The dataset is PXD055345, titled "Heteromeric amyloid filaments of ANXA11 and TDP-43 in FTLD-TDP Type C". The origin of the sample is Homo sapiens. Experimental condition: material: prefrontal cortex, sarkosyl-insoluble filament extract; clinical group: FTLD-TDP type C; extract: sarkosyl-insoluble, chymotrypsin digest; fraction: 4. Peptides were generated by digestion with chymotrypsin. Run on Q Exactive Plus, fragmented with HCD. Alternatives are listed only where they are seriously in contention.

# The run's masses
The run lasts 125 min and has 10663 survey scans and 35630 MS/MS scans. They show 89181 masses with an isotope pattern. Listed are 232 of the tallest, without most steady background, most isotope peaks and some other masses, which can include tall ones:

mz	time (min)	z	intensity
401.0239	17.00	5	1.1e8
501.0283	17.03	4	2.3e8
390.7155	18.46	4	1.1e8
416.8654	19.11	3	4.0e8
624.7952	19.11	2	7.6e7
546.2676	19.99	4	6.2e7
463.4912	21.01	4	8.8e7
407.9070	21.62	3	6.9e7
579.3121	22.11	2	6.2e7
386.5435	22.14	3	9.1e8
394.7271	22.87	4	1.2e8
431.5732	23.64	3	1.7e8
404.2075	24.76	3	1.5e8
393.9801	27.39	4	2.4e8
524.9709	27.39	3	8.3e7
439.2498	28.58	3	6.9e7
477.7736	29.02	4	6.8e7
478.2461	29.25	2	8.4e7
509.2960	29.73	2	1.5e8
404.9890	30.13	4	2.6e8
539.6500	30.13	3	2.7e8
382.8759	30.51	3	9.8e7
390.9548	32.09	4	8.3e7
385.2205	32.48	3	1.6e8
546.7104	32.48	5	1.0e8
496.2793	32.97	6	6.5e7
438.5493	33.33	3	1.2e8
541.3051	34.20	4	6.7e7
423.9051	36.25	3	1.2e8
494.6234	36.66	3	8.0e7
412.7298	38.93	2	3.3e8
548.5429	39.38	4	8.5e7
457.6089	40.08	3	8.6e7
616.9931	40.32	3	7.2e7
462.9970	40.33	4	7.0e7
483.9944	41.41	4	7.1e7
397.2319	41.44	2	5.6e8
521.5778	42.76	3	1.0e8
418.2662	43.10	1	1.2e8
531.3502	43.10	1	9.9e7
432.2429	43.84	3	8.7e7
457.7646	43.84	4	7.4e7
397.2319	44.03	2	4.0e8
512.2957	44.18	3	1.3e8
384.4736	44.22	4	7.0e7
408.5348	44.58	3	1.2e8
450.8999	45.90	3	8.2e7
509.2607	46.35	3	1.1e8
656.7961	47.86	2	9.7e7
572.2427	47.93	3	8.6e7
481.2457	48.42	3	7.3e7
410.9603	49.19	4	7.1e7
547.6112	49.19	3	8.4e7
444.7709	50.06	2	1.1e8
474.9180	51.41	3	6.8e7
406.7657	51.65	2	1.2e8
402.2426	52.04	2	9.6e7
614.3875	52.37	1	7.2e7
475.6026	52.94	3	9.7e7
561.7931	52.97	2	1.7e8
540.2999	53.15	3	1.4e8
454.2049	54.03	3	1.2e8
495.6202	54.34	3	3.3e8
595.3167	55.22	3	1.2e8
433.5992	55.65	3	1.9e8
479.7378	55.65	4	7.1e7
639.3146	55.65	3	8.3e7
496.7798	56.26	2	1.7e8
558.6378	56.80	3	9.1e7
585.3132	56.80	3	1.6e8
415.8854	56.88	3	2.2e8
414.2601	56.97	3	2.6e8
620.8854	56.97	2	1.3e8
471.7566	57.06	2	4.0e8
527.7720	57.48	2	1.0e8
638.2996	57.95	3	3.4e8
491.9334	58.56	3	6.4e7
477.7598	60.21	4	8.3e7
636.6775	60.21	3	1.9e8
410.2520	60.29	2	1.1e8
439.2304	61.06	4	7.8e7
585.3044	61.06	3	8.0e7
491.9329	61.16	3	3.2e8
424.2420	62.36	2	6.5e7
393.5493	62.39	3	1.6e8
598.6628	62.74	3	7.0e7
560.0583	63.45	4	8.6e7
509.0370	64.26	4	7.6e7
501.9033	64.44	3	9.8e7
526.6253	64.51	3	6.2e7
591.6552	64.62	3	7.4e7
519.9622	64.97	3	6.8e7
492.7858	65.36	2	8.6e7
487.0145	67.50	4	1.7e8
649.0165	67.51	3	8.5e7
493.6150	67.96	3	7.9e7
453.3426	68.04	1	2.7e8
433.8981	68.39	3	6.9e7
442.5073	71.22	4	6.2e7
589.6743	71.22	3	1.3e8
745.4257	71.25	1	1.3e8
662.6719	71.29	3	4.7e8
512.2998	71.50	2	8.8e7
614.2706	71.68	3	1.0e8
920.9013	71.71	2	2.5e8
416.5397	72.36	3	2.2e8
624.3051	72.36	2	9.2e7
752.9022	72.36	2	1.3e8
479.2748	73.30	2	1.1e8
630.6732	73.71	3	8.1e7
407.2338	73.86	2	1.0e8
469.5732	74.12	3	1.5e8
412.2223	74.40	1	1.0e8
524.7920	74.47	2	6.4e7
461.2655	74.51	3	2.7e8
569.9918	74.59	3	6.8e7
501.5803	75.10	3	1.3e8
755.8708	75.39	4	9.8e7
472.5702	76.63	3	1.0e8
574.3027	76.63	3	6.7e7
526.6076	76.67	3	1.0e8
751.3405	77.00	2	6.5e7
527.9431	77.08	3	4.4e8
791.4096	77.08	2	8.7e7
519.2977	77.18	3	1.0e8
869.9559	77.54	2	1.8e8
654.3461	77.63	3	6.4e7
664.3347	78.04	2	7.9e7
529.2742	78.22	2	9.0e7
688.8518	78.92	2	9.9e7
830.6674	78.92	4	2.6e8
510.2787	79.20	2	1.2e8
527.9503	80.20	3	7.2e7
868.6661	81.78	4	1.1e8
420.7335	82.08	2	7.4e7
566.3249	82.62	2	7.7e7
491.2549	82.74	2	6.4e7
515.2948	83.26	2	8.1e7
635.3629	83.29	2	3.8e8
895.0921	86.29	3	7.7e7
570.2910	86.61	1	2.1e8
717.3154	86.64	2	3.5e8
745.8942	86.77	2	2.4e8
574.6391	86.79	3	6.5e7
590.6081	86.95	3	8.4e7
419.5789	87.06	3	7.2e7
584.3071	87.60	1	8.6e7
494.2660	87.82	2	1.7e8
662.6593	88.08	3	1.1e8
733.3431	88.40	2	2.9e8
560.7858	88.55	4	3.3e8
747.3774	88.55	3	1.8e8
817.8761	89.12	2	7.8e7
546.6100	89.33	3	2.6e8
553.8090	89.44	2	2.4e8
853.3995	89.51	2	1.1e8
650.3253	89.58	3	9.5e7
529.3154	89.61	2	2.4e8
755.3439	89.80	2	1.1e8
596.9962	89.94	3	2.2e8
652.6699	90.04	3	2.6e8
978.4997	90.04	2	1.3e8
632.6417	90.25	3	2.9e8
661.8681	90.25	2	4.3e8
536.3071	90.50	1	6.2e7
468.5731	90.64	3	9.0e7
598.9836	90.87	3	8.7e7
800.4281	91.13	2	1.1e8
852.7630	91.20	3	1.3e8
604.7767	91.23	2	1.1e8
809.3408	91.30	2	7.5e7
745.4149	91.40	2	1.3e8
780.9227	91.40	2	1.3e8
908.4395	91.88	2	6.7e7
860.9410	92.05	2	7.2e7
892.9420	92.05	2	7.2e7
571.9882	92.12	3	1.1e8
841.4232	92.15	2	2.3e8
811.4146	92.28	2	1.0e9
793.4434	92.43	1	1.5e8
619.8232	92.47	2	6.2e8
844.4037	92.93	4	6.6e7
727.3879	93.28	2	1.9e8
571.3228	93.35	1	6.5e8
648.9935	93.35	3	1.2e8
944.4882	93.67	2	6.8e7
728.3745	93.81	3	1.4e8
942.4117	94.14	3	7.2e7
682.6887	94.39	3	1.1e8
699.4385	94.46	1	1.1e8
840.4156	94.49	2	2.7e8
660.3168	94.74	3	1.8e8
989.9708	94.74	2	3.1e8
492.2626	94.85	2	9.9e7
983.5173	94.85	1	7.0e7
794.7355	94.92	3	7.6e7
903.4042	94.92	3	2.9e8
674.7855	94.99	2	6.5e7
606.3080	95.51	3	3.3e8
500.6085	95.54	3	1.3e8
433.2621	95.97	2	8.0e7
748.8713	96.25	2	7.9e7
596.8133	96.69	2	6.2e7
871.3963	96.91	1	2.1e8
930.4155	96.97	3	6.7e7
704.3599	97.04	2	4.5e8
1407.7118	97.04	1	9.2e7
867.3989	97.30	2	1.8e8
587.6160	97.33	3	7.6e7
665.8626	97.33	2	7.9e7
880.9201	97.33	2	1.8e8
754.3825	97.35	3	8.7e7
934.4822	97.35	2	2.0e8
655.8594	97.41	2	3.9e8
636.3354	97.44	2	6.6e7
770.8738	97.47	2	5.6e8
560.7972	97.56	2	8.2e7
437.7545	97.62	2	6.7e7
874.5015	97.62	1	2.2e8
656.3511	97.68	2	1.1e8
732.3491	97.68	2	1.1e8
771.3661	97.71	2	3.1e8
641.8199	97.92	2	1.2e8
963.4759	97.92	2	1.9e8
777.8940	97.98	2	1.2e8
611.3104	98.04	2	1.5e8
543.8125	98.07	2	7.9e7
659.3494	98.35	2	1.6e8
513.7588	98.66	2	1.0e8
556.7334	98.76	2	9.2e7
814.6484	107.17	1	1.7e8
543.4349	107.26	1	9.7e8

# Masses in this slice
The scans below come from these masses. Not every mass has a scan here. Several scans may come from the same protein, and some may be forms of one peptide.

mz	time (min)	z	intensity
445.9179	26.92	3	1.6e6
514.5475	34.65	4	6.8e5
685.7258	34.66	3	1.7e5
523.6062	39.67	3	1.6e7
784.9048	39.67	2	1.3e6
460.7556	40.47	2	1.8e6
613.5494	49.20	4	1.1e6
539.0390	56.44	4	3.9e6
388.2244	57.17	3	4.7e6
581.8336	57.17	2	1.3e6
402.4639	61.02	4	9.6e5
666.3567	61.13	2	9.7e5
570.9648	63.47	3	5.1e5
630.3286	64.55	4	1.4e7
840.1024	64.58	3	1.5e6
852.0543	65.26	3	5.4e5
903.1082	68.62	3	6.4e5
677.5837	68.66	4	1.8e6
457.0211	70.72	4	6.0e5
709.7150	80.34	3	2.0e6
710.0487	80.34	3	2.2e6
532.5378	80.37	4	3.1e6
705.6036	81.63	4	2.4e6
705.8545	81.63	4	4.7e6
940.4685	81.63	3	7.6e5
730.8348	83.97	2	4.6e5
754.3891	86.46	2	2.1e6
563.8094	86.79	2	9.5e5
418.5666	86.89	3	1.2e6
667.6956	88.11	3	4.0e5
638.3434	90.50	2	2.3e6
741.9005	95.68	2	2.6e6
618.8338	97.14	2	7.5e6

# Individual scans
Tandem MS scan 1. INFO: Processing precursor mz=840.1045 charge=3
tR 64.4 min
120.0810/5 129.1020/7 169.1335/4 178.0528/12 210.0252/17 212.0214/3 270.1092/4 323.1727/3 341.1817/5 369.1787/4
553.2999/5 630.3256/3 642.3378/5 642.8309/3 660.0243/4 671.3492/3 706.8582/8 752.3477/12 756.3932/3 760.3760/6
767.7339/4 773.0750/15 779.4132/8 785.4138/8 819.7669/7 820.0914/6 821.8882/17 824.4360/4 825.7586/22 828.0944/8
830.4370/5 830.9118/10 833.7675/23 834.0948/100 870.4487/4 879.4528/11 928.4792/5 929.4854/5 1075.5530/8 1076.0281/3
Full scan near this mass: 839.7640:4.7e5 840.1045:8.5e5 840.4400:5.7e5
ID: AEALREVSAAREEVPGRRGFPGY picked at isotope +1
Match confidence: 60%
Protein: V-type proton ATPase subunit B, brain isoform (ATP6V1B2, P21281) (or a close relative), if the peptide is right
Fragment assignments: 120.0810 = imm F; 553.2999 = y10^2; 642.3378 = b12^2; 706.8582 = b13^2; 756.3932 = b14^2; 773.0750 = y21^3; 824.4360 = b16-H2O^2; 833.7675 = precursor-H2O^3; 834.0948 = precursor-NH3^3

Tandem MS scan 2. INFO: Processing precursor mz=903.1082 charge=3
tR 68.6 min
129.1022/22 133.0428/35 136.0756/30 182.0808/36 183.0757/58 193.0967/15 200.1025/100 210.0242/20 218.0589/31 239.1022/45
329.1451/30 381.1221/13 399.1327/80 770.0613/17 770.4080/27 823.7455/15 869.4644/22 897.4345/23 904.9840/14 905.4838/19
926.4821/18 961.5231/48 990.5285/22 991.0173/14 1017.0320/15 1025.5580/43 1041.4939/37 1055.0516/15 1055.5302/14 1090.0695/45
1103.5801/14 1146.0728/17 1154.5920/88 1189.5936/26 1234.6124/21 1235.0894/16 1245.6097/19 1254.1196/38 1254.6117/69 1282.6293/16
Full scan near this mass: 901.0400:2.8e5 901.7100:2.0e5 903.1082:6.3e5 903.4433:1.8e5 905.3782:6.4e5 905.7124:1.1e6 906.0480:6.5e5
ID: AQEAEAARVDLQKKAQALQEEC[Carbamidomethyl]GY picked at isotope +1
Match confidence: 99%
Protein: Neurofilament heavy polypeptide (NEFH, P12036)
Fragment assignments: 133.0428 = imm C(cam); 136.0756 = imm Y; 182.0808 = y1; 183.0757 = b2-NH3; 200.1025 = b2; 218.0589 = internal C[Carbamidomethyl]G; 239.1022 = y2; 329.1451 = b3; 381.1221 = y3-H2O; 399.1327 = y3; 869.4644 = b16^2; 904.9840 = b17^2; 905.4838 = b17^2 M+1; 961.5231 = b18^2; 1017.0320 = b19-NH3^2; 1025.5580 = b19^2; 1041.4939 = b10; 1090.0695 = b20^2; 1146.0728 = b21-NH3^2; 1189.5936 = y21^2; 1234.6124 = b22^2; 1245.6097 = y22-NH3^2; 1254.1196 = y22^2; 1254.6117 = b23-NH3^2; 1282.6293 = b12

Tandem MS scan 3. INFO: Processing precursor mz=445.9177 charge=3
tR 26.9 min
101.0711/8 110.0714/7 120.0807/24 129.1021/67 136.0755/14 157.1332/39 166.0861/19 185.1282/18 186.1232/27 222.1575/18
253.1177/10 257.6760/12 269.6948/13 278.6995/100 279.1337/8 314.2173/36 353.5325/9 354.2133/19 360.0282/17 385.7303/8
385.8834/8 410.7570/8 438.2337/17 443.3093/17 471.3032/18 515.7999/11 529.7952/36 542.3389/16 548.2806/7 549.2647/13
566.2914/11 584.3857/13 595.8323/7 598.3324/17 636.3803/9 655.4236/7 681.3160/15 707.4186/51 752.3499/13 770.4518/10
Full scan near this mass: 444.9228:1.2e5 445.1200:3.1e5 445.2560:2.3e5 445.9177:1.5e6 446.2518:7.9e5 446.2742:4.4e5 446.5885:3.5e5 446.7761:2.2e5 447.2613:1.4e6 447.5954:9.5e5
ID: RKSVLADQGKSF
Match confidence: 99%
Protein: Bcl-2-associated transcription factor 1 (BCLAF1, Q9NYF8)
Fragment assignments: 101.0711 = imm Q; 120.0807 = imm F; 166.0861 = y1; 253.1177 = y2; 385.7303 = b7^2; 438.2337 = y4; 443.3093 = a4; 471.3032 = b4; 548.2806 = y5-H2O; 549.2647 = y5-NH3; 566.2914 = y5; 584.3857 = b5; 655.4236 = b6; 681.3160 = y6; 752.3499 = y7; 770.4518 = b7

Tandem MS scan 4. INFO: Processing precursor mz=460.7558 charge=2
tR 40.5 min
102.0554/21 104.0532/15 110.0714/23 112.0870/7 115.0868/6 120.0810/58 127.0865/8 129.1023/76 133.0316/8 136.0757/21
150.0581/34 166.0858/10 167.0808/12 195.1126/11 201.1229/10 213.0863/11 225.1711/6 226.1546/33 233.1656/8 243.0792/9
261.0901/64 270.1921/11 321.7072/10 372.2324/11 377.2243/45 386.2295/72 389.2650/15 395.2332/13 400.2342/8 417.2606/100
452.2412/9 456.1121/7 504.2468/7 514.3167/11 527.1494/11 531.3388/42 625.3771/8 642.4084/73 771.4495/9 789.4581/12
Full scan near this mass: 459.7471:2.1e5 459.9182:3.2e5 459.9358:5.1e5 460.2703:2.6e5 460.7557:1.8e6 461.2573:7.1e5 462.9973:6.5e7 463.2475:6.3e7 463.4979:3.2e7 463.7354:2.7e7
ID: RIFPKEM
Match confidence: 99%
Protein: V-type proton ATPase subunit B, brain isoform (ATP6V1B2, P21281) (or a close relative)
Fragment assignments: 102.0554 = imm E; 104.0532 = imm M; 112.0870 = imm R-NH3; 120.0810 = imm F; 150.0581 = y1; 226.1546 = internal PK; 261.0901 = y2-H2O; 270.1921 = b2; 321.7072 = b5^2; 377.2243 = b6-H2O^2; 386.2295 = b6^2; 389.2650 = a3; 400.2342 = b3-NH3; 417.2606 = b3; 452.2412 = precursor-NH3^2; 504.2468 = y4; 514.3167 = b4; 625.3771 = b5-NH3; 642.4084 = b5; 771.4495 = b6

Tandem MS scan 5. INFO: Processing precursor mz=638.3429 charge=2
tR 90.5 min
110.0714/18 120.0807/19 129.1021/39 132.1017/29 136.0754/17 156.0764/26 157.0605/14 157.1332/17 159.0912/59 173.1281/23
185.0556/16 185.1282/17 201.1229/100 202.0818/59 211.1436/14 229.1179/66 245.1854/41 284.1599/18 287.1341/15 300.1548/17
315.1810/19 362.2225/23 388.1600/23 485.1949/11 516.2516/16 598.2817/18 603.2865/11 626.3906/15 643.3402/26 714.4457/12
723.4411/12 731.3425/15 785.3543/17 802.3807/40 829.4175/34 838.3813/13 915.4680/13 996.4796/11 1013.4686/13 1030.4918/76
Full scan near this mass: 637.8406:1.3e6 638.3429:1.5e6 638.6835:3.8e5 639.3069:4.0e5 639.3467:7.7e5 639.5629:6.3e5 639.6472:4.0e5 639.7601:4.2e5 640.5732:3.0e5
ID: SNWKSQAIDLL picked at isotope +1
Match confidence: 99%
Protein: Isoform RTN1-C of Reticulon-1 (RTN1, Q16799-3)
Fragment assignments: 132.1017 = y1; 157.1332 = internal AI-CO; 159.0912 = imm W; 185.0556 = b2-NH3; 185.1282 = internal AI; 201.1229 = internal ID-CO; 202.0818 = b2; 229.1179 = internal ID; 245.1854 = y2; 287.1341 = internal SQA; 300.1548 = internal AID; 315.1810 = internal WK; 388.1600 = b3; 516.2516 = b4; 603.2865 = b5; 731.3425 = b6; 785.3543 = b7-NH3; 802.3807 = b7; 915.4680 = b8; 1013.4686 = b9-NH3; 1030.4918 = b9

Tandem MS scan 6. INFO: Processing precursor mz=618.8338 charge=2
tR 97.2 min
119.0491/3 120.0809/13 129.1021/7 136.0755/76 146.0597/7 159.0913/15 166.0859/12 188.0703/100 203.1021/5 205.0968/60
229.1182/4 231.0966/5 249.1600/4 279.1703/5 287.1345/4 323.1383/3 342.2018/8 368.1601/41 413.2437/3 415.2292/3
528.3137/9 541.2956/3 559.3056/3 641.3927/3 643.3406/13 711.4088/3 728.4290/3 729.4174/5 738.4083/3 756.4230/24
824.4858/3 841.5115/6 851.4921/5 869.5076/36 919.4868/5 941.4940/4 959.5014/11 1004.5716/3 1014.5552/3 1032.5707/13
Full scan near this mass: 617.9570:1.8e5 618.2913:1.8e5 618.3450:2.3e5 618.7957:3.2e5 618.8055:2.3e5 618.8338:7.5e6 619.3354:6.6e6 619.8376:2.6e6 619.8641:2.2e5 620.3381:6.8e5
ID: KSQAIDLLYW
Match confidence: 99%
Protein: Isoform RTN1-C of Reticulon-1 (RTN1, Q16799-3)
Fragment assignments: 136.0755 = imm Y; 159.0913 = imm W; 205.0968 = y1; 229.1182 = internal ID; 287.1345 = internal SQA; 342.2018 = internal IDL; 368.1601 = y2; 415.2292 = b4; 528.3137 = b5; 643.3406 = b6; 728.4290 = a7; 738.4083 = b7-H2O; 756.4230 = b7; 841.5115 = a8; 851.4921 = b8-H2O; 869.5076 = b8; 1004.5716 = a9; 1014.5552 = b9-H2O; 1032.5707 = b9

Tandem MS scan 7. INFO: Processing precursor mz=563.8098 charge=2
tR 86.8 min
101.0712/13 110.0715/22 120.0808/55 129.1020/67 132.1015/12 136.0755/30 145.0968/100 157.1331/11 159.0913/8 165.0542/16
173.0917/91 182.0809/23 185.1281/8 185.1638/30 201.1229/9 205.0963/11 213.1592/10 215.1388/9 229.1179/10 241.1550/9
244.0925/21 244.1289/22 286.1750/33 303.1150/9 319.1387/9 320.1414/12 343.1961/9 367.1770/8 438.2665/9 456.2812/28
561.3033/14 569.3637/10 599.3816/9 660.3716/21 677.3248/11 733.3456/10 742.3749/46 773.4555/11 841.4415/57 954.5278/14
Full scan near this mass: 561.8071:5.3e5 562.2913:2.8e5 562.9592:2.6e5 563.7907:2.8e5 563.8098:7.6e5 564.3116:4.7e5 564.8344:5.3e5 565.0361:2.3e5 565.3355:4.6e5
ID: TAIVDKIGFY
Match confidence: 90%
Protein: Importin-7 (IPO7, O95373)
Fragment assignments: 120.0808 = imm F; 136.0755 = imm Y; 145.0968 = a2; 157.1331 = internal AI-CO; 173.0917 = b2; 182.0809 = y1; 185.1281 = internal AI; 185.1638 = internal IV-CO; 205.0963 = internal GF; 213.1592 = internal IV; 244.1289 = internal DK; 286.1750 = b3; 343.1961 = internal VDK; 456.2812 = internal IVDK; 742.3749 = y6; 841.4415 = y7; 954.5278 = y8

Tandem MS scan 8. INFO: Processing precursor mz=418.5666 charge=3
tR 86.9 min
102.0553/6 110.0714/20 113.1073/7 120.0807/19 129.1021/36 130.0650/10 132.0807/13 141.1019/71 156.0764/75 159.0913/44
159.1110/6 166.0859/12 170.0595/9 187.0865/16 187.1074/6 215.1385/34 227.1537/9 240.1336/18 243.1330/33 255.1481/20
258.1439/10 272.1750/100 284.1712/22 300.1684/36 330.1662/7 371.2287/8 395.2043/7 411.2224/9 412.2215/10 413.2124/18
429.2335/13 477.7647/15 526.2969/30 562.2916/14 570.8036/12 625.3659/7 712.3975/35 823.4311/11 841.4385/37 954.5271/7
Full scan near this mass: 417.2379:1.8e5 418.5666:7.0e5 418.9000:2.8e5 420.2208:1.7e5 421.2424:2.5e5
ID: IWIESVIEKH
Match confidence: 99%
Protein: AP-1 complex subunit mu-1 (AP1M1, Q9BXS5)
Fragment assignments: 102.0553 = imm E; 110.0714 = imm H; 156.0764 = y1; 159.0913 = imm W; 159.1110 = internal SV-CO; 187.1074 = internal SV; 215.1385 = internal IE-CO; 240.1336 = internal EK-H2O; 243.1330 = internal IE; 258.1439 = internal EK; 272.1750 = a2; 284.1712 = y2; 300.1684 = b2; 330.1662 = internal IES; 371.2287 = internal IEK; 395.2043 = y3-H2O; 412.2215 = y7-H2O^2; 413.2124 = y3; 429.2335 = internal IESV; 477.7647 = y8^2; 526.2969 = y4; 562.2916 = y9-NH3^2; 570.8036 = y9^2; 625.3659 = y5; 712.3975 = y6; 823.4311 = y7-H2O; 841.4385 = y7; 954.5271 = y8

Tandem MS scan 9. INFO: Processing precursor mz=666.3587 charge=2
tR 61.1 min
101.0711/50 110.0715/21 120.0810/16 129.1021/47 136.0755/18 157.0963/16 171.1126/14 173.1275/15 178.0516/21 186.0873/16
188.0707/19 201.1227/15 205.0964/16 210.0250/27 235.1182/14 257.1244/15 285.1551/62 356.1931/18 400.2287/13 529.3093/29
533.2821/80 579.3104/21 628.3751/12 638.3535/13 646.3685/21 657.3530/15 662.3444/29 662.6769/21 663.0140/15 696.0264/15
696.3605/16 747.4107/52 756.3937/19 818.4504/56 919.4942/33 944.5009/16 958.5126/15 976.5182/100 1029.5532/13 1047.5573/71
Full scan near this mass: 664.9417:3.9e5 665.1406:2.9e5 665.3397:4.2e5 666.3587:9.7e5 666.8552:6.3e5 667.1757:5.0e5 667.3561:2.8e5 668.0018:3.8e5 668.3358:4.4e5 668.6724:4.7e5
ID: VGQAGTATLPRNF
Match confidence: 99%
Protein: Catenin delta-1 (CTNND1, O60716)
Fragment assignments: 101.0711 = imm Q; 120.0810 = imm F; 129.1021 = a2; 157.0963 = b2; 186.0873 = internal GQ; 257.1244 = internal GQA; 285.1551 = b3; 356.1931 = b4; 533.2821 = y4; 579.3104 = y11-H2O^2; 646.3685 = y5; 657.3530 = precursor-H2O^2; 747.4107 = y6; 818.4504 = y7; 919.4942 = y8; 958.5126 = y9-H2O; 976.5182 = y9; 1029.5532 = y10-H2O; 1047.5573 = y10

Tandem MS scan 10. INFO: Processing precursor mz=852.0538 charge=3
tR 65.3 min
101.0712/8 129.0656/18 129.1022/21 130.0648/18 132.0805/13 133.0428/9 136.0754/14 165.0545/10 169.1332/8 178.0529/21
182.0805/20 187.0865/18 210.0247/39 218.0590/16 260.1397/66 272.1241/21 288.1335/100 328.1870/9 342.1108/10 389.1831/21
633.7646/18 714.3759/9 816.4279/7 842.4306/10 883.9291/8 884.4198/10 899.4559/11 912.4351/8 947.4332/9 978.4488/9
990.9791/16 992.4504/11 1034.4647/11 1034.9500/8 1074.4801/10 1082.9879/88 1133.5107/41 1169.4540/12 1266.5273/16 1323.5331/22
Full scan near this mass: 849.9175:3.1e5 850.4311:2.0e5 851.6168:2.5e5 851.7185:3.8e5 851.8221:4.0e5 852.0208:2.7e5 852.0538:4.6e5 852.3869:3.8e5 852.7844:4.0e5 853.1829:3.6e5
ID: TWTPSSGKSAVEGPPERDLC[Carbamidomethyl]GC[Carbamidomethyl]Y
Match confidence: 90%
Protein: Immunoglobulin alpha-2 heavy chain (P0DOX2)
Fragment assignments: 133.0428 = imm C(cam); 136.0754 = imm Y; 182.0805 = y1; 218.0590 = internal C[Carbamidomethyl]G; 260.1397 = a2; 272.1241 = internal PSS; 288.1335 = b2; 342.1108 = y2; 389.1831 = b3; 633.7646 = y10^2; 884.4198 = b17^2; 1034.9500 = y19^2; 1074.4801 = y20-H2O^2; 1169.4540 = y9; 1266.5273 = y10; 1323.5331 = y11

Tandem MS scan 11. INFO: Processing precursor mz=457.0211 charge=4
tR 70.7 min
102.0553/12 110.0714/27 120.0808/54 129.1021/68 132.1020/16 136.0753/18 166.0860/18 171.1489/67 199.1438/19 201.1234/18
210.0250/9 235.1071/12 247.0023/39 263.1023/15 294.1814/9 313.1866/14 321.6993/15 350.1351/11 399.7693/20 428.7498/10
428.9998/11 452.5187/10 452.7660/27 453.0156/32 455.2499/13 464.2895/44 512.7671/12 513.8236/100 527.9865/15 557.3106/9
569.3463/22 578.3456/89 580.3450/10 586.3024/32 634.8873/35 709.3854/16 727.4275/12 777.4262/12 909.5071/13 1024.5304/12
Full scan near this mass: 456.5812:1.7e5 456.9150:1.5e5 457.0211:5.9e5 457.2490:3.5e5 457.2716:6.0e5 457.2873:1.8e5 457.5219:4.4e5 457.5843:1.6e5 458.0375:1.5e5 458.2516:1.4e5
ID: DKKGQLEVEIIRARGL
Match confidence: 99%
Protein: Regulating synaptic membrane exocytosis protein 2 (RIMS2, Q9UQ26)
Fragment assignments: 102.0553 = imm E; 132.1020 = y1; 399.7693 = y7^2; 452.5187 = precursor-H2O^4; 452.7660 = precursor-NH3^4; 453.0156 = precursor-NH3^4 M+1; 464.2895 = y8^2; 513.8236 = y9^2; 527.9865 = y14^3; 569.3463 = y10-H2O^2; 578.3456 = y10^2; 634.8873 = y11^2; 727.4275 = y13^2

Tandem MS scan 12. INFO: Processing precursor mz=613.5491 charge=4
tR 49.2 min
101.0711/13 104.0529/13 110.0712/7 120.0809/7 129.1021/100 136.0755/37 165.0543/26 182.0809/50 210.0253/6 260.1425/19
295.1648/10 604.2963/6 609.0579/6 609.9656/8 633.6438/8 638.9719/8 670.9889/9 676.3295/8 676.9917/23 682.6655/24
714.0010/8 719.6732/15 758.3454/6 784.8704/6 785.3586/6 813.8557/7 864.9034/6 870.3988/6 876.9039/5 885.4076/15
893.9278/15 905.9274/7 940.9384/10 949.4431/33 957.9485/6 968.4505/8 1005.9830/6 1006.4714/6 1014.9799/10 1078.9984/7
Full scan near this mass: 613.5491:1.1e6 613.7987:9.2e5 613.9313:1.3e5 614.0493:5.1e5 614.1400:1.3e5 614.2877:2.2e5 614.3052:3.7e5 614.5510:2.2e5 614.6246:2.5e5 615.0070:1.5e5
ID: MKSAIGEGMTRKDHADVSNQLY
Match confidence: 90%
Protein: V-type proton ATPase subunit B, brain isoform (ATP6V1B2, P21281)
Fragment assignments: 101.0711 = imm Q; 104.0529 = imm M; 110.0712 = imm H; 136.0755 = imm Y; 182.0809 = y1; 260.1425 = b2; 295.1648 = y2; 609.0579 = precursor-H2O^4; 609.9656 = b17^3; 638.9719 = b18^3; 676.9917 = b19^3; 719.6732 = b20^3; 864.9034 = b16^2; 905.9274 = b17-NH3^2; 949.4431 = b18-NH3^2; 957.9485 = b18^2; 1005.9830 = b19-H2O^2; 1006.4714 = b10; 1014.9799 = b19^2; 1078.9984 = b20^2

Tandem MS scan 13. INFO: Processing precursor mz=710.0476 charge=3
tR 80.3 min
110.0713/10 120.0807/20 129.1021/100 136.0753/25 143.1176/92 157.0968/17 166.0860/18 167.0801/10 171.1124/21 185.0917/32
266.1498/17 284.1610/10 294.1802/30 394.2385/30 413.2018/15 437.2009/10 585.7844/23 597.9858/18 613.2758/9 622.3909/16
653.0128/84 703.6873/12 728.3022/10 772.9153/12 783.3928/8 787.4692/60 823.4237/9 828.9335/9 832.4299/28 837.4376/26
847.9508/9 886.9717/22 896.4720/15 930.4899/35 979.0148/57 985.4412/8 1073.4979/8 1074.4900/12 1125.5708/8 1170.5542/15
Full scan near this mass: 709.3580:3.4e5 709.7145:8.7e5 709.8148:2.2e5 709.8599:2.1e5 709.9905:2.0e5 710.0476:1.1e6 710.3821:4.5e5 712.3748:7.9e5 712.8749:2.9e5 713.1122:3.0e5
ID: GLPSVEAEDKEGKPPISVKF picked at isotope +1
Match confidence: 90%
Protein: AP-1 complex subunit mu-1 (AP1M1, Q9BXS5)
Fragment assignments: 120.0807 = imm F; 143.1176 = a2; 157.0968 = internal PS-CO; 166.0860 = y1; 167.0801 = internal PS-H2O; 171.1124 = b2; 185.0917 = internal PS; 266.1498 = internal PSV-H2O; 284.1610 = internal PSV; 294.1802 = y2; 394.2385 = y7^2; 413.2018 = internal PSVE; 622.3909 = internal PPISVK; 653.0128 = y18^3; 772.9153 = y14^2; 783.3928 = b8; 787.4692 = y7; 828.9335 = y15-NH3^2; 837.4376 = y15^2; 886.9717 = y16^2; 930.4899 = y17^2; 979.0148 = y18^2

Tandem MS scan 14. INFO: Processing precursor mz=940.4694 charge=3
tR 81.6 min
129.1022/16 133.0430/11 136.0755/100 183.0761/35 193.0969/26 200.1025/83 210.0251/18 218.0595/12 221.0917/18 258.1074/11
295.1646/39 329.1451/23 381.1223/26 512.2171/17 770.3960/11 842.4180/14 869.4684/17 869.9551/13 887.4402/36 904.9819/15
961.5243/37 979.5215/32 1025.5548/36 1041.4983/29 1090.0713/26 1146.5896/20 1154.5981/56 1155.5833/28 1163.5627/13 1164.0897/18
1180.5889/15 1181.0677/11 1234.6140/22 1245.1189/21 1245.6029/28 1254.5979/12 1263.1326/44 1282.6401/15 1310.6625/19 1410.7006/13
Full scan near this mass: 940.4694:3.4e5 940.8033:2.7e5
ID: AQEAEAARVDLQKKAQALQEEC[Carbamidomethyl]GYL
Match confidence: 99%
Protein: Neurofilament heavy polypeptide (NEFH, P12036)
Fragment assignments: 133.0430 = imm C(cam); 136.0755 = imm Y; 183.0761 = b2-NH3; 193.0969 = internal GY-CO; 200.1025 = b2; 218.0595 = internal C[Carbamidomethyl]G; 221.0917 = internal GY; 258.1074 = internal QE; 295.1646 = y2; 329.1451 = b3; 381.1223 = internal C[Carbamidomethyl]GY; 512.2171 = y4; 869.4684 = b16^2; 904.9819 = b17^2; 961.5243 = b18^2; 1025.5548 = b19^2; 1041.4983 = b10; 1090.0713 = b20^2; 1234.6140 = b22^2; 1254.5979 = b23-NH3^2; 1263.1326 = b23^2; 1282.6401 = b12; 1310.6625 = y23^2

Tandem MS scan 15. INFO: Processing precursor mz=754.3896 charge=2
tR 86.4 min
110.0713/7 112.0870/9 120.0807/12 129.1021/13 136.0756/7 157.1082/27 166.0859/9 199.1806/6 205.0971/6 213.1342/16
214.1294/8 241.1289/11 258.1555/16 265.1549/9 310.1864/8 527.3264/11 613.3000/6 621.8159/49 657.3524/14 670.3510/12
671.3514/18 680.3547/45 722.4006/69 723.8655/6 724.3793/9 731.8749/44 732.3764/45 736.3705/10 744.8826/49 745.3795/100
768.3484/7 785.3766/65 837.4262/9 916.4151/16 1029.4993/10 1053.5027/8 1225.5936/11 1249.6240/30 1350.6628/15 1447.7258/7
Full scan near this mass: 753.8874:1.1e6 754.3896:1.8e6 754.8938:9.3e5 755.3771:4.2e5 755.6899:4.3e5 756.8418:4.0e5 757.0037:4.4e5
ID: RTPVSEDMLGRVF picked at isotope +1
Match confidence: 99%
Protein: V-type proton ATPase subunit B, brain isoform (ATP6V1B2, P21281) (or a close relative)
Fragment assignments: 112.0870 = imm R-NH3; 120.0807 = imm F; 166.0859 = y1; 214.1294 = internal GR; 241.1289 = b2-NH3; 258.1555 = b2; 265.1549 = y2; 613.3000 = b11-NH3^2; 621.8159 = b11^2; 670.3510 = b6; 671.3514 = b12^2; 722.4006 = y6; 744.8826 = precursor-H2O^2; 745.3795 = precursor-NH3^2; 768.3484 = b7-NH3; 785.3766 = b7; 837.4262 = y7; 916.4151 = b8; 1029.4993 = b9; 1053.5027 = y9; 1225.5936 = b11-NH3; 1249.6240 = y11; 1350.6628 = y12

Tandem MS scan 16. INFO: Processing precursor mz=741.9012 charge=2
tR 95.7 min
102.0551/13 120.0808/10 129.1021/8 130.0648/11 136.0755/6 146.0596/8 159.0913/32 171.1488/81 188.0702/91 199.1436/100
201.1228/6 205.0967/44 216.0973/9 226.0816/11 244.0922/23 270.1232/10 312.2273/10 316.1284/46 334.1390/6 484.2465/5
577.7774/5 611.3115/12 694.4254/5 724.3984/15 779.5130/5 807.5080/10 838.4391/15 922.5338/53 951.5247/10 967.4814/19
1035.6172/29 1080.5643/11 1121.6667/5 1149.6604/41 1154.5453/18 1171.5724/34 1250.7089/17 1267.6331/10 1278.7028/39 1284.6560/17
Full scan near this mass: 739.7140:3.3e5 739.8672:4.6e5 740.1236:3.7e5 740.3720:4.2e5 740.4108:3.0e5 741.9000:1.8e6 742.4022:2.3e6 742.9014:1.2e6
ID: VVLPREIDLNEW
Match confidence: 99%
Protein: MOB kinase activator 2 (MOB2, Q70IA6)
Fragment assignments: 102.0551 = imm E; 159.0913 = imm W; 171.1488 = a2; 199.1436 = b2; 205.0967 = y1; 216.0973 = internal NE-CO; 226.0816 = internal NE-H2O; 244.0922 = internal NE; 312.2273 = b3; 316.1284 = y2-H2O; 334.1390 = y2; 577.7774 = y9-NH3^2; 611.3115 = internal PREID; 694.4254 = b6; 724.3984 = internal PREIDL; 779.5130 = a7; 807.5080 = b7; 922.5338 = b8; 1035.6172 = b9; 1121.6667 = a10; 1149.6604 = b10; 1154.5453 = y9-NH3; 1171.5724 = y9; 1250.7089 = a11; 1267.6331 = y10-NH3; 1278.7028 = b11; 1284.6560 = y10

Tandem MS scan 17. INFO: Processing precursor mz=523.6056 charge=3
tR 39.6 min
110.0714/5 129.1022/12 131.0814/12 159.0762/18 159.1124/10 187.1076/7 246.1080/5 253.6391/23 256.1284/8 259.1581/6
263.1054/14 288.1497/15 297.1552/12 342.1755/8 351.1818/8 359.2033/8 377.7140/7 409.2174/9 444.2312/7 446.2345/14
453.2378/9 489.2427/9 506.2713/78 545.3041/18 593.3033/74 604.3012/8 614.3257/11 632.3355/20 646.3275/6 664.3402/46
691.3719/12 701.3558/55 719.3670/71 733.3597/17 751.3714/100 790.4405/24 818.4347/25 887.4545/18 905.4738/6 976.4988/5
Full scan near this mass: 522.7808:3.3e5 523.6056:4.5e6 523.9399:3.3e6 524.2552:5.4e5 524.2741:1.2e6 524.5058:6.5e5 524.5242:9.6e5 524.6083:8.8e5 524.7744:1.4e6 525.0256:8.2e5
ID: TRTSVSSVSASPSRF
Match confidence: 99%
Protein: Neurofilament heavy polypeptide (NEFH, P12036)
Fragment assignments: 131.0814 = internal SA-CO; 159.0762 = internal SA; 159.1124 = internal SV-CO; 187.1076 = internal SV; 246.1080 = internal SAS; 253.6391 = y4^2; 256.1284 = internal ASP; 288.1497 = y5-H2O^2; 297.1552 = y5^2; 342.1755 = b3-NH3; 351.1818 = b7-H2O^2; 359.2033 = b3; 409.2174 = y3; 444.2312 = b9-H2O^2; 446.2345 = b4; 453.2378 = b9^2; 489.2427 = y4-NH3; 506.2713 = y4; 545.3041 = b5; 593.3033 = y5; 614.3257 = b6-H2O; 632.3355 = b6; 646.3275 = y6-H2O; 664.3402 = y6; 691.3719 = a7; 701.3558 = b7-H2O; 719.3670 = b7; 733.3597 = y7-H2O; 751.3714 = y7; 790.4405 = a8; 818.4347 = b8; 887.4545 = b9-H2O; 905.4738 = b9; 976.4988 = b10

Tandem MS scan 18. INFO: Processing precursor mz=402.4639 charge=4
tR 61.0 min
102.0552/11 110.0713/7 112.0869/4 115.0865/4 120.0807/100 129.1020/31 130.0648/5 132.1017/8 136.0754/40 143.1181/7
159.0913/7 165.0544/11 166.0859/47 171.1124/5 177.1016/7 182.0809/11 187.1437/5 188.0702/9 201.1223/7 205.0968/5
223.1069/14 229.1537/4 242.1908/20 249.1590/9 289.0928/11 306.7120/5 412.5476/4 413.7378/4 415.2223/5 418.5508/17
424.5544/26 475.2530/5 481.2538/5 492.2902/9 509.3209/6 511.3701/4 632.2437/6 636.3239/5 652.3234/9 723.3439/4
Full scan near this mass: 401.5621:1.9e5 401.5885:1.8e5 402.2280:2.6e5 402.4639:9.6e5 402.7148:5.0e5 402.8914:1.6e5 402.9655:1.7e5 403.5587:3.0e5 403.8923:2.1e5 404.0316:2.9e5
ID: RKLLEGEEC[Carbamidomethyl]RIGF
Match confidence: 99%
Protein: Neurofilament heavy polypeptide (NEFH, P12036)
Fragment assignments: 102.0552 = imm E; 112.0869 = imm R-NH3; 120.0807 = imm F; 143.1181 = internal IG-CO; 166.0859 = y1; 171.1124 = internal IG; 205.0968 = y2-H2O; 223.1069 = y2; 413.7378 = b7^2; 424.5544 = b10^3; 481.2538 = b12^3; 492.2902 = y4; 511.3701 = b4; 636.3239 = b10^2; 652.3234 = y5

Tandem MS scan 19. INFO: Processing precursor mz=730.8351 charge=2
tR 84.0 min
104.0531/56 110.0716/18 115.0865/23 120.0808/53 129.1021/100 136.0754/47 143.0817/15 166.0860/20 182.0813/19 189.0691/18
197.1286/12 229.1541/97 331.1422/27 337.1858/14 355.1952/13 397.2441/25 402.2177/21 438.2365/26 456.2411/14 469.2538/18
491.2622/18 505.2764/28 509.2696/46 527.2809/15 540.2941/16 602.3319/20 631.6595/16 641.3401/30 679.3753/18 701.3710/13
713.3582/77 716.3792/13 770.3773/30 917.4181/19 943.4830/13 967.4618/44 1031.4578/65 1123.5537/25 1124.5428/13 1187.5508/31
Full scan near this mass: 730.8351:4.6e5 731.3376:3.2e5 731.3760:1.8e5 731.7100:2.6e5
ID: AAMGVNM[Oxidation]ETARFF
Match confidence: 99%
Protein: V-type proton ATPase subunit B, brain isoform (ATP6V1B2, P21281) (or a close relative)
Fragment assignments: 104.0531 = imm M; 115.0865 = a2; 120.0808 = imm F; 143.0817 = b2; 166.0860 = y1; 331.1422 = b4; 469.2538 = y3; 540.2941 = y4; 641.3401 = y5; 770.3773 = y6; 917.4181 = y7; 967.4618 = y8-CH4SO; 1031.4578 = y8; 1123.5537 = y10-CH4SO; 1187.5508 = y10

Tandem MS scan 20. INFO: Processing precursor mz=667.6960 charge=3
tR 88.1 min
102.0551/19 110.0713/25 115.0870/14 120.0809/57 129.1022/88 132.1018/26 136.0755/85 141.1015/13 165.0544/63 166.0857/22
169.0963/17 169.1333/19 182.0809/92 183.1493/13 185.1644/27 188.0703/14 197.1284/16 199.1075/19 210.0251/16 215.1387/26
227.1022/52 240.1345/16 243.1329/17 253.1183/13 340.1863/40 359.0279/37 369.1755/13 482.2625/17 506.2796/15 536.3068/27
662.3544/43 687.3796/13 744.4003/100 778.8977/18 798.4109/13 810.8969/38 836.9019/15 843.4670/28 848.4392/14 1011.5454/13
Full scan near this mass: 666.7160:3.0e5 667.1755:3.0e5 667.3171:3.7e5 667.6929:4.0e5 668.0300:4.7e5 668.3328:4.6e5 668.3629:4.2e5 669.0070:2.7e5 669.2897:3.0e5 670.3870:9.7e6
ID: AAPELPVPTGGPAVGAREQAL
Match confidence: 90%
Protein: V-type proton ATPase subunit B, brain isoform (ATP6V1B2, P21281)
Fragment assignments: 102.0551 = imm E; 115.0870 = a2; 132.1018 = y1; 240.1345 = b3; 340.1863 = internal PEL; 369.1755 = b4; 482.2625 = b5; 506.2796 = y10^2; 536.3068 = internal PELPV; 662.3544 = y14^2; 687.3796 = y6; 744.4003 = y7; 843.4670 = y8

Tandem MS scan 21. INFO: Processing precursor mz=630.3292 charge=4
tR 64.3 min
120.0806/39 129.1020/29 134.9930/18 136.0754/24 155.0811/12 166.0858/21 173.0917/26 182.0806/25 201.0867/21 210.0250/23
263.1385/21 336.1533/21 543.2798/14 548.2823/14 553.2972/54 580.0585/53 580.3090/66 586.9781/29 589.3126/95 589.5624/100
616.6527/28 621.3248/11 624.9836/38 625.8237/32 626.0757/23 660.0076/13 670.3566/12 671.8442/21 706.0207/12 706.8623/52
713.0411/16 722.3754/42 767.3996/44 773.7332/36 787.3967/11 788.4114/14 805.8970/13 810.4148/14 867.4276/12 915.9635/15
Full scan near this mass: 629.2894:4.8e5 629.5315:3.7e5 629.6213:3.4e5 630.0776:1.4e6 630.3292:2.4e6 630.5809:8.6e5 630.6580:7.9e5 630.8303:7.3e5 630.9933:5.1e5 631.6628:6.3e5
ID: AEALREVSAAREEVPGRRGFPGY picked at isotope +1
Match confidence: 60%
Protein: V-type proton ATPase subunit B, brain isoform (ATP6V1B2, P21281) (or a close relative), if the peptide is right
Fragment assignments: 120.0806 = imm F; 136.0754 = imm Y; 173.0917 = a2; 182.0806 = y1; 201.0867 = b2; 336.1533 = y3; 553.2972 = y10^2; 580.0585 = y21^4; 580.3090 = y21^4 M+1; 616.6527 = y17^3; 625.8237 = precursor-NH3^4; 626.0757 = precursor-NH3^4 M+1; 670.3566 = b6; 706.8623 = b13^2; 787.3967 = y14-NH3^2; 915.9635 = y17-NH3^2

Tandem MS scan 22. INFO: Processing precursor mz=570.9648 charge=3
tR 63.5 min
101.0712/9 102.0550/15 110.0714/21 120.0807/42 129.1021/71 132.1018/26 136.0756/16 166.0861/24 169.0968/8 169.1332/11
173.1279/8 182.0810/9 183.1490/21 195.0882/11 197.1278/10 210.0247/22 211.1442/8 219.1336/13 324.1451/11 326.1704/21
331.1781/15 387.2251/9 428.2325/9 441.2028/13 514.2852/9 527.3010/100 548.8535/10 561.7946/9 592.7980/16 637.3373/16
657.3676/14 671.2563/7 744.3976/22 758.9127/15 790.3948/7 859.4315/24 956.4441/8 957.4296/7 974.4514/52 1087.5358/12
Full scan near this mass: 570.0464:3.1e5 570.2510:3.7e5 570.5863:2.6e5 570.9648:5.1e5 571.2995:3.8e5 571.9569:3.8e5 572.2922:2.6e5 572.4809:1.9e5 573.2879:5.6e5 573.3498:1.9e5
ID: KMAPVPLDDSNRPASL
Match confidence: 99%
Protein: Bcl-2-associated transcription factor 1 (BCLAF1, Q9NYF8)
Fragment assignments: 132.1018 = y1; 169.0968 = internal AP; 169.1332 = internal PV-CO; 183.1490 = internal PL-CO; 197.1278 = internal PV; 211.1442 = internal PL; 219.1336 = y2; 326.1704 = internal PLD; 331.1781 = b3; 387.2251 = y4; 428.2325 = b4; 527.3010 = b5; 592.7980 = y11^2; 657.3676 = y6; 744.3976 = y7; 790.3948 = b15^2; 859.4315 = y8; 956.4441 = y9-H2O; 957.4296 = y9-NH3; 974.4514 = y9; 1087.5358 = y10

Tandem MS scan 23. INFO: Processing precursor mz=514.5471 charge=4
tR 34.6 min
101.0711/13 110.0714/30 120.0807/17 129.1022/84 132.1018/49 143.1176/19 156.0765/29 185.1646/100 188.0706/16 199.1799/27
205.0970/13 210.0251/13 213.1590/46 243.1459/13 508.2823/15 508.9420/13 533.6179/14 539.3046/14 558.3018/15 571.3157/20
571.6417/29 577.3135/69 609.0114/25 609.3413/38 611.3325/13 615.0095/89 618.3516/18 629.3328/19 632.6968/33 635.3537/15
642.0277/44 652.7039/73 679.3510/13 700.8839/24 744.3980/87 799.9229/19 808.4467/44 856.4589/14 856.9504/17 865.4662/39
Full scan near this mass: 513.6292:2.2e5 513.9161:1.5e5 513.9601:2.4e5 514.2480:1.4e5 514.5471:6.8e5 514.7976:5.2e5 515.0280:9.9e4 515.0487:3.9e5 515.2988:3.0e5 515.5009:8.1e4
ID: VLINKSGNRSEKEVRAAAL
Match confidence: 90%
Protein: Catenin delta-1 (CTNND1, O60716)
Fragment assignments: 132.1018 = y1; 185.1646 = a2; 213.1590 = b2; 243.1459 = internal NK; 539.3046 = y15^3; 577.3135 = y16^3; 615.0095 = y17^3; 618.3516 = b17^3; 642.0277 = b18^3; 652.7039 = y18^3; 700.8839 = y13^2; 744.3980 = y14^2; 808.4467 = y15^2; 856.4589 = y16-H2O^2; 856.9504 = y16-NH3^2; 865.4662 = y16^2

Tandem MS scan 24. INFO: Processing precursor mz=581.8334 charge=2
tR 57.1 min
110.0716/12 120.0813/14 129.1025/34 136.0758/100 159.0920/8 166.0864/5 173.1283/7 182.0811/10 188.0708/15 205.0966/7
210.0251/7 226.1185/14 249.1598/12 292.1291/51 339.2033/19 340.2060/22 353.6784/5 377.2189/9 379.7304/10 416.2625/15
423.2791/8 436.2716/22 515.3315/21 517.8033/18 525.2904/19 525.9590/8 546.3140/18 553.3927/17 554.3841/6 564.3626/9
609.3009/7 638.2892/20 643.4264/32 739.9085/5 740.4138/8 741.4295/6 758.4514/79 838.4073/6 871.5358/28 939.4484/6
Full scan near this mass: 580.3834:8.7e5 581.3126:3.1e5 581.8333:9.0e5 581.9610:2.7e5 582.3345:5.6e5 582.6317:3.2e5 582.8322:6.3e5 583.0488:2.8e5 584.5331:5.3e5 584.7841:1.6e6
ID: AGYIDKVRQL
Match confidence: 99%
Protein: Neurofilament heavy polypeptide (NEFH, P12036)
Fragment assignments: 136.0758 = imm Y; 292.1291 = b3; 379.7304 = y6^2; 416.2625 = y3; 436.2716 = y7^2; 515.3315 = y4; 517.8033 = y8^2; 546.3140 = y9^2; 643.4264 = y5; 741.4295 = y6-NH3; 758.4514 = y6; 871.5358 = y7

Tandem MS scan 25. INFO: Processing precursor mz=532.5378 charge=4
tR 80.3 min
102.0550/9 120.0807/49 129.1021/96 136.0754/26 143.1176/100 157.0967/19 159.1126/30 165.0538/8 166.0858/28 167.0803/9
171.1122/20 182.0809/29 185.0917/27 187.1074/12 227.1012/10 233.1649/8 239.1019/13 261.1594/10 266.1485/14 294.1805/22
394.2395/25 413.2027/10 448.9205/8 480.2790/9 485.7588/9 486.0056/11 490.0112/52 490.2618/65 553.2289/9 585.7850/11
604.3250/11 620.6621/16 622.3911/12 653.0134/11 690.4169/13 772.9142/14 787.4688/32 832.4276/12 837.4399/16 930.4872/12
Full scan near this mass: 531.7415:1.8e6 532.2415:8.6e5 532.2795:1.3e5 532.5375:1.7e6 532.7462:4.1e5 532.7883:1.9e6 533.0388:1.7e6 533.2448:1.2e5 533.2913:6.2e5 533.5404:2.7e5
ID: GLPSVEAEDKEGKPPISVKF
Match confidence: 99%
Protein: AP-1 complex subunit mu-1 (AP1M1, Q9BXS5)
Fragment assignments: 102.0550 = imm E; 120.0807 = imm F; 143.1176 = a2; 157.0967 = internal PS-CO; 159.1126 = internal SV-CO; 166.0858 = y1; 167.0803 = internal PS-H2O; 171.1122 = b2; 185.0917 = internal PS; 187.1074 = internal SV; 294.1805 = y2; 394.2395 = y7^2; 413.2027 = internal PSVE; 448.9205 = y12^3; 480.2790 = y4; 490.0112 = y18^4; 490.2618 = y18^4 M+1; 620.6621 = y17^3; 622.3911 = internal PPISVK; 653.0134 = y18^3; 690.4169 = y6; 772.9142 = y14^2; 787.4688 = y7; 837.4399 = y15^2; 930.4872 = y17^2

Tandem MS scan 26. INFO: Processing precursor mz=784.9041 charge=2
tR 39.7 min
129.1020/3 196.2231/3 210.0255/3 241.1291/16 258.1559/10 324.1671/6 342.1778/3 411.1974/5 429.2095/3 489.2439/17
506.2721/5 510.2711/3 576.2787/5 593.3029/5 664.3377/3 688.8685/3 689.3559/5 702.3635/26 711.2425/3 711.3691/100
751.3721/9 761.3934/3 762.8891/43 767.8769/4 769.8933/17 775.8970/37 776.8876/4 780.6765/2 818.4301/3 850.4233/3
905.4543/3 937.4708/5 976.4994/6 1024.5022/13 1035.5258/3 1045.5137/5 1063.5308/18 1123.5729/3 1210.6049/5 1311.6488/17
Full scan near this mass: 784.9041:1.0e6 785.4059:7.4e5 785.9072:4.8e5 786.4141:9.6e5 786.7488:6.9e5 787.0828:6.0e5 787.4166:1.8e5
Same neutral mass as scan 17, at another charge and at about the same time. Shared peaks include that scan's b8, b9, b10, y4, y5, y6 and y7.
ID: TRTSVSSVSASPSRF
Match confidence: 99%
Protein: Neurofilament heavy polypeptide (NEFH, P12036)
Fragment assignments: 241.1291 = b2-NH3; 258.1559 = b2; 342.1778 = b3-NH3; 429.2095 = b4-NH3; 489.2439 = y4-NH3; 506.2721 = y4; 576.2787 = y5-NH3; 593.3029 = y5; 664.3377 = y6; 702.3635 = b14^2; 751.3721 = y7; 775.8970 = precursor-H2O^2; 818.4301 = b8; 905.4543 = b9; 937.4708 = y9; 976.4994 = b10; 1024.5022 = y10; 1045.5137 = b11-H2O; 1063.5308 = b11; 1123.5729 = y11; 1210.6049 = y12; 1311.6488 = y13

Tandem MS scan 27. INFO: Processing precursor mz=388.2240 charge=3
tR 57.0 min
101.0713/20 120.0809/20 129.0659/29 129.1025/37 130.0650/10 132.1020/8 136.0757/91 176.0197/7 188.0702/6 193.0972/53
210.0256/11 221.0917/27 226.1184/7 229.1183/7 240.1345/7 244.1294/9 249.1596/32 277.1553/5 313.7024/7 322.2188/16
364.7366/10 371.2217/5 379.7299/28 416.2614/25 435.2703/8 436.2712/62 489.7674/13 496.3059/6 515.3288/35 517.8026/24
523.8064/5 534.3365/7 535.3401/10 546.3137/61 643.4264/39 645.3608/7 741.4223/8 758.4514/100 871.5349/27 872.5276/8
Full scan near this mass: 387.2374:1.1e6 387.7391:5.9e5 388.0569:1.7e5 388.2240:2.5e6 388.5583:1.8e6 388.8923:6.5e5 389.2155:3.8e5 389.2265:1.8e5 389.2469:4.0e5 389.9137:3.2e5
The same neutral mass as scan 24, in a different charge state and at about the same time. The peaks in common include that scan's y4, y5, y6, y6^2, y7, y7^2, y8^2 and y9^2.
ID: AGYIDKVRQL
Match confidence: 99%
Protein: Neurofilament heavy polypeptide (NEFH, P12036)
Fragment assignments: 101.0713 = a2; 129.0659 = b2; 132.1020 = y1; 136.0757 = imm Y; 193.0972 = internal GY-CO; 221.0917 = internal GY; 229.1183 = internal ID; 244.1294 = internal DK; 249.1596 = internal YI-CO; 277.1553 = internal YI; 313.7024 = y5-NH3^2; 322.2188 = y5^2; 379.7299 = y6^2; 416.2614 = y3; 436.2712 = y7^2; 515.3288 = y4; 517.8026 = y8^2; 546.3137 = y9^2; 643.4264 = y5; 741.4223 = y6-NH3; 758.4514 = y6; 871.5349 = y7

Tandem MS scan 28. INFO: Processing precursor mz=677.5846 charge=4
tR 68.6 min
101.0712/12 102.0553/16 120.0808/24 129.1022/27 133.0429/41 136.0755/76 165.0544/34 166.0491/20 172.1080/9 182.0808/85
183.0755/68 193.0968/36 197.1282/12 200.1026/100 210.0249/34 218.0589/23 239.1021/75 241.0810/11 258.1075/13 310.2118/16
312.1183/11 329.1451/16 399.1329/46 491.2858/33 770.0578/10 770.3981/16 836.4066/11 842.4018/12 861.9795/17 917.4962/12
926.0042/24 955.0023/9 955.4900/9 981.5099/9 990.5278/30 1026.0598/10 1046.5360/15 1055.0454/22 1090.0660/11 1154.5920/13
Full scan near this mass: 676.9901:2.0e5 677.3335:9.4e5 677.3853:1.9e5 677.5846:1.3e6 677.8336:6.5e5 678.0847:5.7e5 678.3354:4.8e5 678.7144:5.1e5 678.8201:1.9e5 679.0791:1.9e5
ID: AQEAEAARVDLQKKAQALQEEC[Carbamidomethyl]GY picked at isotope +1
Match confidence: 90%
Protein: Neurofilament heavy polypeptide (NEFH, P12036)
Fragment assignments: 101.0712 = imm Q; 102.0553 = imm E; 133.0429 = imm C(cam); 136.0755 = imm Y; 172.1080 = a2; 182.0808 = y1; 183.0755 = b2-NH3; 200.1026 = b2; 218.0589 = internal C[Carbamidomethyl]G; 239.1021 = y2; 258.1075 = internal QE; 312.1183 = b3-NH3; 329.1451 = b3; 399.1329 = y3; 770.0578 = b21^3; 770.3981 = b21^3 M+1; 836.4066 = y22^3; 1090.0660 = b20^2; 1154.5920 = b11

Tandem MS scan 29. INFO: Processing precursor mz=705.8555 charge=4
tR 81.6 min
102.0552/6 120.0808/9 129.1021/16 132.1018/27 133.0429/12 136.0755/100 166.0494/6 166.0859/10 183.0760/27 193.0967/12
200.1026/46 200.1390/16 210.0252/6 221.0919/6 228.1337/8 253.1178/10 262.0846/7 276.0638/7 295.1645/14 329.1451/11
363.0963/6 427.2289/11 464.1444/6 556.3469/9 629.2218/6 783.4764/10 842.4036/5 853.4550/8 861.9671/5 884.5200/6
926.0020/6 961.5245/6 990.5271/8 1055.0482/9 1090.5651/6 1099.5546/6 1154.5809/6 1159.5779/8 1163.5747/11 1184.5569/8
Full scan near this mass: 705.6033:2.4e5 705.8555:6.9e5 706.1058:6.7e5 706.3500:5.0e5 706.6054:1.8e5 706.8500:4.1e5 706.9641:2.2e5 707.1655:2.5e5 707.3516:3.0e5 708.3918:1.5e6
ID: AQEAEAARVDLQKKAQALQEEC[Carbamidomethyl]GYL picked at isotope +1
Match confidence: 90%
Protein: Neurofilament heavy polypeptide (NEFH, P12036)
Fragment assignments: 102.0552 = imm E; 132.1018 = y1; 133.0429 = imm C(cam); 136.0755 = imm Y; 183.0760 = b2-NH3; 193.0967 = internal GY-CO; 200.1026 = b2; 200.1390 = internal KA; 221.0919 = internal GY; 295.1645 = y2; 329.1451 = b3; 961.5245 = b18^2; 1154.5809 = b11

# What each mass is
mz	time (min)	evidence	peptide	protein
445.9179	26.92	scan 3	RKSVLADQGKSF	BCLAF1
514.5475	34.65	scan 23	VLINKSGNRSEKEVRAAAL	CTNND1
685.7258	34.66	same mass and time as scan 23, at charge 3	VLINKSGNRSEKEVRAAAL	CTNND1
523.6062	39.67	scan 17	TRTSVSSVSASPSRF	NEFH
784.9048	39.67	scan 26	TRTSVSSVSASPSRF	NEFH
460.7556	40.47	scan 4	RIFPKEM	ATP6V1B2 (or a close relative)
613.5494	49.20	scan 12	MKSAIGEGMTRKDHADVSNQLY	ATP6V1B2
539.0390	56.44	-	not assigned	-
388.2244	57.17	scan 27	AGYIDKVRQL	NEFH
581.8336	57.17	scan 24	AGYIDKVRQL	NEFH
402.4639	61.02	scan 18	RKLLEGEEC[Carbamidomethyl]RIGF	NEFH
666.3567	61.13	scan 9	VGQAGTATLPRNF	CTNND1
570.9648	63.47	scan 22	KMAPVPLDDSNRPASL	BCLAF1
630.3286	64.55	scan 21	AEALREVSAAREEVPGRRGFPGY picked at isotope +1 (uncertain)	ATP6V1B2 (or a close relative), if the peptide is right
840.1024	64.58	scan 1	AEALREVSAAREEVPGRRGFPGY picked at isotope +1 (uncertain)	ATP6V1B2 (or a close relative), if the peptide is right
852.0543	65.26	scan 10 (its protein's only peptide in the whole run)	TWTPSSGKSAVEGPPERDLC[Carbamidomethyl]GC[Carbamidomethyl]Y	Immunoglobulin alpha-2 heavy chain (P0DOX2) (rests on one peptide)
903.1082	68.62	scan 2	AQEAEAARVDLQKKAQALQEEC[Carbamidomethyl]GY picked at isotope +1	NEFH
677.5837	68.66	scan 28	AQEAEAARVDLQKKAQALQEEC[Carbamidomethyl]GY picked at isotope +1	NEFH
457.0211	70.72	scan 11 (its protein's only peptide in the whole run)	DKKGQLEVEIIRARGL	RIMS2 (rests on one peptide)
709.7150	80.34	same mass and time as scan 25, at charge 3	GLPSVEAEDKEGKPPISVKF	AP1M1
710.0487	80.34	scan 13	GLPSVEAEDKEGKPPISVKF picked at isotope +1	AP1M1
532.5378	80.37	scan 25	GLPSVEAEDKEGKPPISVKF	AP1M1
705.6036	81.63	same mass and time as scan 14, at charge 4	AQEAEAARVDLQKKAQALQEEC[Carbamidomethyl]GYL	NEFH
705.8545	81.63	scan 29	AQEAEAARVDLQKKAQALQEEC[Carbamidomethyl]GYL picked at isotope +1	NEFH
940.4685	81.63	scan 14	AQEAEAARVDLQKKAQALQEEC[Carbamidomethyl]GYL	NEFH
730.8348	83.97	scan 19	AAMGVNM[Oxidation]ETARFF	ATP6V1B2 (or a close relative)
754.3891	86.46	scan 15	RTPVSEDMLGRVF picked at isotope +1	ATP6V1B2 (or a close relative)
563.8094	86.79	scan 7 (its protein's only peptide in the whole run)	TAIVDKIGFY	IPO7 (rests on one peptide)
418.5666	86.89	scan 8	IWIESVIEKH	AP1M1
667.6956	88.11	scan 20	AAPELPVPTGGPAVGAREQAL	ATP6V1B2
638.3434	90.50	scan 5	SNWKSQAIDLL picked at isotope +1	RTN1
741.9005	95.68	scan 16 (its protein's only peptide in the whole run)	VVLPREIDLNEW	MOB2 (rests on one peptide)
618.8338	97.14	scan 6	KSQAIDLLYW	RTN1

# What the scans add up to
- Scans 2, 14, 17, 18, 24, 26, 27, 28 and 29: 5 peptides of Neurofilament heavy polypeptide (NEFH, P12036). These scans cover residues 51-65, 109-118, 206-230 and 403-415 of its 1020 residues.
- Scans 3 and 22: 2 peptides of Bcl-2-associated transcription factor 1 (BCLAF1, Q9NYF8). These scans cover residues 412-423 and 550-565 of its 920 residues.
- Scans 4, 12, 15, 19 and 20: 5 peptides of V-type proton ATPase subunit B, brain isoform (ATP6V1B2, P21281). These scans cover residues 13-33, 120-132, 232-244, 402-423 and 485-491 of its 511 residues. 3 of the peptides could also come from a close relative. Scans 1 and 21 may belong here too.
- Scans 5 and 6: 2 peptides of Isoform RTN1-C of Reticulon-1 (RTN1, Q16799-3). These scans cover residues 15-27 of its 208 residues.
- Scans 8, 13 and 25: 2 peptides of AP-1 complex subunit mu-1 (AP1M1, Q9BXS5). These scans cover residues 277-286 and 361-380 of its 423 residues.
- Scans 9 and 23: 2 peptides of Catenin delta-1 (CTNND1, O60716). These scans cover residues 194-206 and 806-824 of its 968 residues.